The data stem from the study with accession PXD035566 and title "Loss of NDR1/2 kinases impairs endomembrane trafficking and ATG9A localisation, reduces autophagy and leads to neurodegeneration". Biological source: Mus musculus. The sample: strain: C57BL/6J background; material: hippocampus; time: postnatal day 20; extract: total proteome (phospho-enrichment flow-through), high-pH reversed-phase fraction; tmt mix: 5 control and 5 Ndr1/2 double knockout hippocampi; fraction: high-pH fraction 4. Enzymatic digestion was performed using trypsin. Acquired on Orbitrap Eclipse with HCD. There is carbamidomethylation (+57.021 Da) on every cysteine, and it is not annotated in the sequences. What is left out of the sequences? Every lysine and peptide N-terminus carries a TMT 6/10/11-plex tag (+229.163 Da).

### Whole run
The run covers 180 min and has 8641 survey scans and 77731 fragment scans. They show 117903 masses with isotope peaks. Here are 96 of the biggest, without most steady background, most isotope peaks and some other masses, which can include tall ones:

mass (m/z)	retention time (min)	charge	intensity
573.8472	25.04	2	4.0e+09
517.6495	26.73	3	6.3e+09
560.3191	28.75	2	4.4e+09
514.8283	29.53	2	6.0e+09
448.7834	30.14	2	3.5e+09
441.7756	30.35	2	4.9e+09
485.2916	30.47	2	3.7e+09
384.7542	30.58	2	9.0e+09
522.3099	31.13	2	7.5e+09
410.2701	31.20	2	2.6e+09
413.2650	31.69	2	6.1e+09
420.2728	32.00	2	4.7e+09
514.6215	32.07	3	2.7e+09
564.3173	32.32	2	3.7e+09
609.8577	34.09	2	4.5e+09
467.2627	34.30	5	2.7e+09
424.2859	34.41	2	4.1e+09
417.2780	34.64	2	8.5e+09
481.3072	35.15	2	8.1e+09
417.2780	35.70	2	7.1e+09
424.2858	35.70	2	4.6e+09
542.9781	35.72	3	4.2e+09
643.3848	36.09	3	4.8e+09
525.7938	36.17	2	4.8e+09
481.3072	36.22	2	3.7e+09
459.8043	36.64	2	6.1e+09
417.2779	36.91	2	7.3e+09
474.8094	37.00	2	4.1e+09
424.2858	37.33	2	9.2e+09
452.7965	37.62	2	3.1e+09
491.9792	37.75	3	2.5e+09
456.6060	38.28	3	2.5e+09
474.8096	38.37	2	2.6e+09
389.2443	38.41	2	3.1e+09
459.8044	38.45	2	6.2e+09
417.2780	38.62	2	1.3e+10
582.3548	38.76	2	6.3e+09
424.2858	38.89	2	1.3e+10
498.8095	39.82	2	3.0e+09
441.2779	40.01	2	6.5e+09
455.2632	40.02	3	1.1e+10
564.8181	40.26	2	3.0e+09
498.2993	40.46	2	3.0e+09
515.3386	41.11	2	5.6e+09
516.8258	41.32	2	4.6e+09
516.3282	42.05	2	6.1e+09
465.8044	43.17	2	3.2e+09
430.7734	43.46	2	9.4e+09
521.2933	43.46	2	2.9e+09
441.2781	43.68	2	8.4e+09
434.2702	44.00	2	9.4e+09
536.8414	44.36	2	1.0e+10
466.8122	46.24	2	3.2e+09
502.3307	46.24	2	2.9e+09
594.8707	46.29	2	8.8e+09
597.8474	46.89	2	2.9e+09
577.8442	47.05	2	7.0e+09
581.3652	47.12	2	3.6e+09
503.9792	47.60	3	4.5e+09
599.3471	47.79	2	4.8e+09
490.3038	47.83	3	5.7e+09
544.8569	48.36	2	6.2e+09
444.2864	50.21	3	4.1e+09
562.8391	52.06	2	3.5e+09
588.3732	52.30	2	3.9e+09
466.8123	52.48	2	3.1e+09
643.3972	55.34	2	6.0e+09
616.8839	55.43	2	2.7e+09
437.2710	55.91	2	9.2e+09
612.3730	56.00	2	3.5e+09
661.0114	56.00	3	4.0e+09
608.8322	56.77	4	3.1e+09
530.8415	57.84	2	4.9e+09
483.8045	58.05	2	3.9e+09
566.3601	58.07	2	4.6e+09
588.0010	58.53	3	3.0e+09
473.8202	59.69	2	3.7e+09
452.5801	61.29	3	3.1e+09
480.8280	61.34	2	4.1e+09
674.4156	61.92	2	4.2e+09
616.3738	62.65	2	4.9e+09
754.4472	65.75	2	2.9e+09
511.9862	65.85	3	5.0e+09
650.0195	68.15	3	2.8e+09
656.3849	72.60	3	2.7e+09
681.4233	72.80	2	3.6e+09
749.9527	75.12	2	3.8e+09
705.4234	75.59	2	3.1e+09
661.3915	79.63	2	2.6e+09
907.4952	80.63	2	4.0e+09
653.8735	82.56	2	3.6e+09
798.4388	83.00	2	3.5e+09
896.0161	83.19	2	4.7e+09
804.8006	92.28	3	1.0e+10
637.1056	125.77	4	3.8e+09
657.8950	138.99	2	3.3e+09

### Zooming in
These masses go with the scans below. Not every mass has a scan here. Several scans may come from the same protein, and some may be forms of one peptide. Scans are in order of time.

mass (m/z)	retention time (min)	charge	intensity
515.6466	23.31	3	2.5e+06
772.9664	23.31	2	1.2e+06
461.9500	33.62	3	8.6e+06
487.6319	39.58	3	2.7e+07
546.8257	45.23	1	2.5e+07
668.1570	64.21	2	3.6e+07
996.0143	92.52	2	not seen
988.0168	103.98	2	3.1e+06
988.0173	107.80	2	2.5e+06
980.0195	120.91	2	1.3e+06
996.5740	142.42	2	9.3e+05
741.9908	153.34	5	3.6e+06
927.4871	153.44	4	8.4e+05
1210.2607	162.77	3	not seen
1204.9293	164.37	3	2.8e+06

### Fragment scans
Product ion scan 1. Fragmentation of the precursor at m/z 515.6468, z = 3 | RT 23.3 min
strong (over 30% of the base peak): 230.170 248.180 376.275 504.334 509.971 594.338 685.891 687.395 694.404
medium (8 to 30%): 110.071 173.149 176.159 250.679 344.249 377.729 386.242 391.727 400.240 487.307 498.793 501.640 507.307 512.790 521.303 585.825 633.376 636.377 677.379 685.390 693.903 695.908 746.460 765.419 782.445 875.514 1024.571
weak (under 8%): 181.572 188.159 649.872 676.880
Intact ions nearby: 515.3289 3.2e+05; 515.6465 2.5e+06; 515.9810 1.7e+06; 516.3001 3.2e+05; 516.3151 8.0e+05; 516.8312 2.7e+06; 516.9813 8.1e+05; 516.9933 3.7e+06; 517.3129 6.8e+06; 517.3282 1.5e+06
Potential peptides:
1. RRQEIEQK | 99%
Source protein: Pinin (Pnn, O35691)
Ion assignments: 230.170 [cleaved tag], 509.971 [prec-NH3 3+], 376.275 [y1], 504.334 [y2], 633.376 [y3], 391.727 [b4-NH3 2+], 400.240 [b4 2+], 512.790 [b6-NH3 2+], 746.460 [y4], 487.307 [y2-NH3], 521.303 [b6 2+], 1024.571 [b6-NH3], 782.445 [b4-NH3]

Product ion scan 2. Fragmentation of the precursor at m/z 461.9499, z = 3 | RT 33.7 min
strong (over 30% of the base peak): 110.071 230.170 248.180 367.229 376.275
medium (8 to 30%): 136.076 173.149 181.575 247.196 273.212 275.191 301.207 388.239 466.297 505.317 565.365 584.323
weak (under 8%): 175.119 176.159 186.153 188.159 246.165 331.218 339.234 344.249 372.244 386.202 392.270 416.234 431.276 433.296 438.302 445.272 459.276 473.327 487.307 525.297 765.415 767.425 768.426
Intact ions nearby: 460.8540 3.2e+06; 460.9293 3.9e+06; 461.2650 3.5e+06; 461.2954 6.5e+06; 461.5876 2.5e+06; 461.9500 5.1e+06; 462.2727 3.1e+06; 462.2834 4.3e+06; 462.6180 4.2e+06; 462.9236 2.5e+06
Potential peptides:
1. HVVQSVEK | 99%
Source protein: SR-related and CTD-associated factor 8 (Scaf8, Q6DID3)
Ion assignments: 230.170 [cleaved tag], 110.071 [Imm-H], 367.229 [b1], 376.275 [y1], 466.297 [b2], 505.317 [y2], 565.365 [b3], 339.234 [a1], 487.307 [y2-H2O], 438.302 [a2]

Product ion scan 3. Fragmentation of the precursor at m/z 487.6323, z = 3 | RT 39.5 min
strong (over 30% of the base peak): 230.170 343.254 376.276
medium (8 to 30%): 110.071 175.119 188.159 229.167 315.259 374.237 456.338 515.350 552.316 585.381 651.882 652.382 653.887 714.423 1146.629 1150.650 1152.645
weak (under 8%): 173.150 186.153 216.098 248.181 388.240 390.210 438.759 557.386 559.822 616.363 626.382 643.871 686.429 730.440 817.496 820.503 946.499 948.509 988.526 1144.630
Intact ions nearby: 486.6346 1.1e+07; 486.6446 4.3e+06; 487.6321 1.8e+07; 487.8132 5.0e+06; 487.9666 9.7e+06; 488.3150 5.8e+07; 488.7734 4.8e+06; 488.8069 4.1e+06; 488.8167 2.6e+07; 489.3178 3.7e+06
Potential peptides:
1. LIEESQRK | 99%
Source protein: Pinin (Pnn, O35691)
Ion assignments: 230.170 [cleaved tag], 376.276 [y1], 343.254 [b1], 585.381 [b3], 456.338 [b2], 315.259 [a1], 714.423 [b4], 374.237 [y4 2+], 515.350 [y2-NH3], 730.440 [y4-NH3], 438.759 [y5 2+], 559.822 [y7 2+], 686.429 [a4], 557.386 [a3], 988.526 [y6-NH3], 216.098 [internal-SQ]

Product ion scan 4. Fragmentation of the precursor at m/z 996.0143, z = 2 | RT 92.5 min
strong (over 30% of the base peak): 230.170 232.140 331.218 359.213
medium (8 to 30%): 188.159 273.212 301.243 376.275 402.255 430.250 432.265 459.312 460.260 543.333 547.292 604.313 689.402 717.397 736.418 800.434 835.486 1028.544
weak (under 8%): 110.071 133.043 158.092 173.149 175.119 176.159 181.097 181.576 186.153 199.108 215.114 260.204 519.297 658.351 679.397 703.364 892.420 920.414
Potential peptides:
1. ETSGLM[+15.9949]LDVGGYM[+15.9949]K | 90%
Source protein: Phospholysine phosphohistidine inorganic pyrophosphate phosphatase (Lhpp, Q9D7I5)
Ion assignments: 230.170 [cleaved tag], 359.213 [b1], 331.218 [a1], 604.313 [b4], 1028.544 [b8-CH4SO], 689.402 [a5], 717.397 [b5], 376.275 [y1], 460.260 [b2], 459.312 [y2-CH4SO], 800.434 [b6-CH4SO], 547.292 [b3], 835.486 [y6-CH4SO], 736.418 [y5-CH4SO], 432.265 [a2], 519.297 [a3], 679.397 [y4-CH4SO]

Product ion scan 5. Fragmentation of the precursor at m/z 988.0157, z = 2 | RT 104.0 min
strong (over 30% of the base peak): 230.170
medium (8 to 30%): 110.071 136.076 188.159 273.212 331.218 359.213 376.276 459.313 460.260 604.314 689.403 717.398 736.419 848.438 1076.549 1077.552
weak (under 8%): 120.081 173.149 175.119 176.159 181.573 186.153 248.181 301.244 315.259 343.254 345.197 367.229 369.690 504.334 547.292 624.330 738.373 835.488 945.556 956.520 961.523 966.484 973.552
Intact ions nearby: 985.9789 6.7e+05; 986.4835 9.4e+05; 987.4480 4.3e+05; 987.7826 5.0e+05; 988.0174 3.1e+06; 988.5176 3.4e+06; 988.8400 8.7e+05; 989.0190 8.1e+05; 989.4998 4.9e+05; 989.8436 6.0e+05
Relative to scan 4, the neutral mass is about 16.00 Da lighter. Shared peaks include that scan's b1, b2, b3, b4, b5 and y1.
Potential peptides:
1. ETSGLMLDVGGYM[+15.9949]K | 99%
Source protein: Phospholysine phosphohistidine inorganic pyrophosphate phosphatase (Lhpp, Q9D7I5)
Ion assignments: 230.170 [cleaved tag], 376.276 [y1], 604.314 [b4], 359.213 [b1], 717.398 [b5], 1077.552 [b8 isotope], 331.218 [a1], 1076.549 [b8], 689.403 [a5], 848.438 [b6], 459.313 [y2-CH4SO], 136.076 [Imm-Y], 736.419 [y5-CH4SO], 460.260 [b2], 835.488 [y6-CH4SO], 547.292 [b3], 961.523 [b7]

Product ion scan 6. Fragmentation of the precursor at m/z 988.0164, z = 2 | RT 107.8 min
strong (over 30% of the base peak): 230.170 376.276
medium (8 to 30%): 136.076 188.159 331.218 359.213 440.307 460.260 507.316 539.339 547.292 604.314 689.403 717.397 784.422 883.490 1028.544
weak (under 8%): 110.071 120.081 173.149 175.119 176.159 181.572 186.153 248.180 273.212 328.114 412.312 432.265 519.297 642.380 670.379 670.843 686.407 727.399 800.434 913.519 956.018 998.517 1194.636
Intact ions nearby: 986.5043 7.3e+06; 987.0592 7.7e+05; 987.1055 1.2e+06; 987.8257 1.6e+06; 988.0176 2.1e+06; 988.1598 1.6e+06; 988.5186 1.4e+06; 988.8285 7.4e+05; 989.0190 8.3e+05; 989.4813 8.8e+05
Same precursor as scan 5, but 4 min later. A modification may sit on another residue here, which would move the fragments between the two sites. The peaks in common include that scan's b1, b2, b3, b4, b5 and y1.
Potential peptides:
1. ETSGLM[+15.9949]LDVGGYMK | 99%
Source protein: Phospholysine phosphohistidine inorganic pyrophosphate phosphatase (Lhpp, Q9D7I5)
Ion assignments: 230.170 [cleaved tag], 376.276 [y1], 1028.544 [b8-CH4SO], 359.213 [b1], 604.314 [b4], 883.490 [y6], 717.397 [b5], 331.218 [a1], 689.403 [a5], 784.422 [y5], 136.076 [Imm-Y], 507.316 [y2], 547.292 [b3], 460.260 [b2], 800.434 [b6-CH4SO], 727.399 [y4], 956.018 [prec-CH4SO 2+], 432.265 [a2], 998.517 [y7], 519.297 [a3], 670.379 [y3], 913.519 [b7-CH4SO], 1194.636 [y9-CH4SO]

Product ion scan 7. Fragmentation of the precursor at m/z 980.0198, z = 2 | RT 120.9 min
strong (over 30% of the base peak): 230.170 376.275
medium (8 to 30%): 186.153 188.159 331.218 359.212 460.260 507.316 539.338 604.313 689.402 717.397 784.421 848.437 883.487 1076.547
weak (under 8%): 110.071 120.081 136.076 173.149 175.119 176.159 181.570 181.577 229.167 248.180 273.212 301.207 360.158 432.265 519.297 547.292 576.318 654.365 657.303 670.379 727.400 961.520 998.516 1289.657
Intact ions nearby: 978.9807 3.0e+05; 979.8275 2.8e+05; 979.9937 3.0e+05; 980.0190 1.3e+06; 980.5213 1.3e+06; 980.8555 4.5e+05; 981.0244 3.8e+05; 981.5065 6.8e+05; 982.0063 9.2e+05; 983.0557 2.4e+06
Compared with scan 5, the neutral mass is about 15.99 Da lighter. Recurring here: scan 5's b2, b3, b4, b5, b6, b7, b8 and y1.
Potential peptides:
1. ETSGLMLDVGGYMK | 99%
Source protein: Phospholysine phosphohistidine inorganic pyrophosphate phosphatase (Lhpp, Q9D7I5)
Ion assignments: 230.170 [cleaved tag], 376.275 [y1], 1076.547 [b8], 604.313 [b4], 717.397 [b5], 359.212 [b1], 848.437 [b6], 689.402 [a5], 331.218 [a1], 784.421 [y5], 883.487 [y6], 507.316 [y2], 460.260 [b2], 136.076 [Imm-Y], 547.292 [b3], 727.400 [y4], 998.516 [y7], 961.520 [b7], 519.297 [a3], 432.265 [a2], 670.379 [y3], 360.158 [internal-MLD], 1289.657 [b11], 576.318 [a4]

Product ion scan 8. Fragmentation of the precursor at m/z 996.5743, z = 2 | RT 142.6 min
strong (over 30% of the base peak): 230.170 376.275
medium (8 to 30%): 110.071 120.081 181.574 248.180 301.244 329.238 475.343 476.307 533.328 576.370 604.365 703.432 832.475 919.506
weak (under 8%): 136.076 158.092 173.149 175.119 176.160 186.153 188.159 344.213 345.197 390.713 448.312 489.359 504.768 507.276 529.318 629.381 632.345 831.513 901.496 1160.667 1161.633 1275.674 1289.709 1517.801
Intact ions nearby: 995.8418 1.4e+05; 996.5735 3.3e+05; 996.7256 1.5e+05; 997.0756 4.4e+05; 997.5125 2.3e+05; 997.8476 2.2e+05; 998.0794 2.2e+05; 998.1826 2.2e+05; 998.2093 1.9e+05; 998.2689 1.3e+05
Potential peptides:
1. VFGAVESLENLEVK | 99%
Source protein: Nuclear pore membrane glycoprotein 210 (Nup210, Q9QY81)
Ion assignments: 230.170 [cleaved tag], 376.275 [y1], 329.238 [b1], 301.244 [a1], 604.365 [b4], 475.343 [y2], 533.328 [b3], 919.506 [b7], 832.475 [b6], 703.432 [b5], 120.081 [Imm-F], 476.307 [b2], 576.370 [a4], 1275.674 [b10], 1161.633 [b9], 831.513 [y5], 901.496 [b7-H2O], 1517.801 [b12], 1289.709 [y9], 1160.667 [y8], 448.312 [a2]

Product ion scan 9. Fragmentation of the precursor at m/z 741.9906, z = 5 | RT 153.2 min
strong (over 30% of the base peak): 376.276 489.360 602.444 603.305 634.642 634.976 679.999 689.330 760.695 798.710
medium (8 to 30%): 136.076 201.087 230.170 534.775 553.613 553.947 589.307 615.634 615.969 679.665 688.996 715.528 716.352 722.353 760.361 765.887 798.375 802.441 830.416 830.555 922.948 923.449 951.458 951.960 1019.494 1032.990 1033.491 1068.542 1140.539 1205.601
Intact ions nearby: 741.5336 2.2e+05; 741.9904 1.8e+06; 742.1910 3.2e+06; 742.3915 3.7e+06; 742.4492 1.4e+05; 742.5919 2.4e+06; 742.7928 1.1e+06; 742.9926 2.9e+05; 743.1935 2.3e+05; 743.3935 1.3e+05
Potential peptides:
1. FRPGDEHHPEVQADGYVDNLAEAVDLLLK | 99%
Source protein: Phospholysine phosphohistidine inorganic pyrophosphate phosphatase (Lhpp, Q9D7I5)
Ion assignments: 489.360 [y2], 376.276 [y1], 634.976 [b15 3+ isotope], 760.695 [b18 3+ isotope], 798.710 [b19 3+ isotope], 602.444 [y3], 603.305 [b8 2+], 634.642 [b15 3+], 689.330 [b16 3+ isotope], 830.555 [y5], 951.960 [b15 2+ isotope], 136.076 [Imm-Y], 760.361 [b18 3+], 615.969 [b14 3+ isotope], 1033.491 [b16 2+ isotope], 798.375 [b19 3+], 951.458 [b15 2+], 688.996 [b16 3+], 923.449 [b14 2+ isotope], 230.170 [cleaved tag], 715.528 [y4], 615.634 [b14 3+], 553.947 [b12 3+ isotope], 1205.601 [b8], 534.775 [b7 2+], 716.352 [b10 2+], 201.087 [internal-AE], 922.948 [b14 2+], 1032.990 [b16 2+], 1068.542 [b7], 553.613 [b12 3+], 802.441 [b5], 765.887 [b11 2+]

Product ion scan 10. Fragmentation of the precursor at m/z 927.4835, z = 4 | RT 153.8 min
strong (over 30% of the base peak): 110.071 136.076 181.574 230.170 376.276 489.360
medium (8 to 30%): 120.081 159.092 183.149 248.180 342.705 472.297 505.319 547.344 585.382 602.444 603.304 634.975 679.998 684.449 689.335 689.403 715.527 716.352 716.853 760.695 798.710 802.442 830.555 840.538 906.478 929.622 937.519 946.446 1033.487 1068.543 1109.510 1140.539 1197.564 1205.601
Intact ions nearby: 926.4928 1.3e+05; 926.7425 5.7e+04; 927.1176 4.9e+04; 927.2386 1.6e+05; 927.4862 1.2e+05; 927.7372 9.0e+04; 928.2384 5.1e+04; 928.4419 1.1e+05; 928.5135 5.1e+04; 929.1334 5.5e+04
Compared with scan 9, the neutral mass is about 0.99 Da heavier. Shared peaks include scan 9's b8, b8 2+, b10 2+, y1, y2, y3, y4 and y5. Shifted by that mass, divided by the ion's charge: that scan's b15 3+ to 634.975, b16 2+ to 1033.487, b18 3+ to 760.695, b19 3+ to 798.710.
Potential peptides:
1. FRPGDEHHPEVQ[+0.9840]ADGYVDNLAEAVDLLLK | 80%
2. FRPGDEHHPEVQADGYVDN[+0.9840]LAEAVDLLLK | 5%
Source protein: Phospholysine phosphohistidine inorganic pyrophosphate phosphatase (Lhpp, Q9D7I5)
Ion assignments (best match): 376.276 [y1], 230.170 [cleaved tag], 489.360 [y2], 136.076 [Imm-Y], 110.071 [Imm-H], 602.444 [y3], 603.304 [b8 2+], 830.555 [y5], 760.695 [b18 3+], 634.975 [b15 3+], 120.081 [Imm-F], 1033.487 [b16 2+], 1205.601 [b8], 802.442 [b5], 715.527 [y4], 1140.539 [b18 2+], 929.622 [y6], 798.710 [b19 3+], 1068.543 [b7], 716.853 [b10 2+ isotope], 716.352 [b10 2+]

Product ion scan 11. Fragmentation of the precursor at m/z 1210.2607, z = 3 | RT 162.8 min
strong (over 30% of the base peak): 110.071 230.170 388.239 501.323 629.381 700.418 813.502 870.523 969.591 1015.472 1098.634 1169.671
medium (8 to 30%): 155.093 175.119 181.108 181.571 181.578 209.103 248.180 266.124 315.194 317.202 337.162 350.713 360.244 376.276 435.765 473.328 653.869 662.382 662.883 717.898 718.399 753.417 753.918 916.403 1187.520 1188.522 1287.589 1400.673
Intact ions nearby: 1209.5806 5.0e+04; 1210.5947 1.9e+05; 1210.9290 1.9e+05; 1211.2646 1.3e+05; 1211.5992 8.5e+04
Potential peptides:
1. SALQAIGVEAHQAIM[+15.9949]IGDDIVGDVGGAQQCGM[+15.9949]R | 90%
Source protein: Phospholysine phosphohistidine inorganic pyrophosphate phosphatase (Lhpp, Q9D7I5)
Ion assignments: 700.418 [b5], 110.071 [Imm-H], 629.381 [b4], 230.170 [cleaved tag], 870.523 [b7], 1098.634 [b9], 501.323 [b3], 813.502 [b6], 388.239 [b2], 1169.671 [b10], 1015.472 [y10-CH4SO], 969.591 [b8], 718.399 [b12 2+ isotope], 717.898 [b12 2+], 266.124 [internal-HQ], 317.202 [b1], 181.578 [y3-NH3 2+], 175.119 [y1], 337.162 [internal-AHQ], 916.403 [y9-CH4SO], 653.869 [b11 2+], 753.918 [b13 2+ isotope], 360.244 [a2], 1188.522 [y12-CH4SO isotope], 753.417 [b13 2+], 209.103 [internal-AH], 473.328 [a3], 1187.520 [y12-CH4SO], 181.108 [internal-AH-CO]

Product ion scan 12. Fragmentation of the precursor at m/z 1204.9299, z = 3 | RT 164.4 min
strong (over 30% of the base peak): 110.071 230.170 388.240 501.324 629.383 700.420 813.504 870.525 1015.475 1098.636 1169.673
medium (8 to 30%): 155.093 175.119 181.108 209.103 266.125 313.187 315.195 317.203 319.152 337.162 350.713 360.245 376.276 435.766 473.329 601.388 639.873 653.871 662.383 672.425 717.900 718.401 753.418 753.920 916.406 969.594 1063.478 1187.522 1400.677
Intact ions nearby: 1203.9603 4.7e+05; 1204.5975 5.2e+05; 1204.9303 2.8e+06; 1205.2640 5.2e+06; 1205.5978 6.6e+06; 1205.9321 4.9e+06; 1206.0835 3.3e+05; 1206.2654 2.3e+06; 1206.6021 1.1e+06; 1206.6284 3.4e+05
Relative to scan 11, this peptide measures about 15.99 Da lighter. Recurring here: scan 11's b7, b8, b9, b10, b11 2+, b12 2+, b13 2+ and y1.
Potential peptides:
1. SALQAIGVEAHQAIM[+15.9949]IGDDIVGDVGGAQQCGMR | 85%
Source protein: Phospholysine phosphohistidine inorganic pyrophosphate phosphatase (Lhpp, Q9D7I5)
Ion assignments: 700.420 [b5], 110.071 [Imm-H], 629.383 [b4], 870.525 [b7], 813.504 [b6], 230.170 [cleaved tag], 1098.636 [b9], 501.324 [b3], 1169.673 [b10], 388.240 [b2], 969.594 [b8], 718.401 [b12 2+ isotope], 717.900 [b12 2+], 266.125 [internal-HQ], 753.920 [b13 2+ isotope], 337.162 [internal-AHQ], 317.203 [b1], 753.418 [b13 2+], 653.871 [b11 2+], 175.119 [y1], 209.103 [internal-AH], 360.245 [a2], 601.388 [a4], 473.329 [a3], 672.425 [a5], 313.187 [internal-ALQ], 181.108 [internal-AH-CO], 1063.478 [y10]

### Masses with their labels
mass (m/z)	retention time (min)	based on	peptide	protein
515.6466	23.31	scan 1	RRQEIEQK	Pnn
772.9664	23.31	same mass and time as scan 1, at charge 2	RRQEIEQK	Pnn
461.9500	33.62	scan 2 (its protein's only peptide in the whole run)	HVVQSVEK	Scaf8 (rests on one peptide)
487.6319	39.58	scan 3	LIEESQRK	Pnn
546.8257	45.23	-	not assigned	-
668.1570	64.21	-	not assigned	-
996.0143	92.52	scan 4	ETSGLM[+15.9949]LDVGGYM[+15.9949]K	Lhpp
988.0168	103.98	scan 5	ETSGLMLDVGGYM[+15.9949]K	Lhpp
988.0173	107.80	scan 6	ETSGLM[+15.9949]LDVGGYMK	Lhpp
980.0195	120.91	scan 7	ETSGLMLDVGGYMK	Lhpp
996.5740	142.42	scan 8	VFGAVESLENLEVK	Nup210
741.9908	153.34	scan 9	FRPGDEHHPEVQADGYVDNLAEAVDLLLK	Lhpp
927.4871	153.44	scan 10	FRPGDEHHPEVQ[+0.9840]ADGYVDNLAEAVDLLLK (site uncertain)	Lhpp
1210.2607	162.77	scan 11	SALQAIGVEAHQAIM[+15.9949]IGDDIVGDVGGAQQCGM[+15.9949]R	Lhpp
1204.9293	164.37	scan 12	SALQAIGVEAHQAIM[+15.9949]IGDDIVGDVGGAQQCGMR	Lhpp

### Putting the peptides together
- Scans 1 and 3: 2 peptides of Pinin (Pnn, O35691). These scans cover residues 168-175 and 254-261 of its 725 residues.
- Scans 4, 5, 6, 7, 9, 10, 11 and 12: 3 peptides of Phospholysine phosphohistidine inorganic pyrophosphate phosphatase (Lhpp, Q9D7I5). These scans cover residues 161-174, 197-229 and 238-266 of its 270 residues.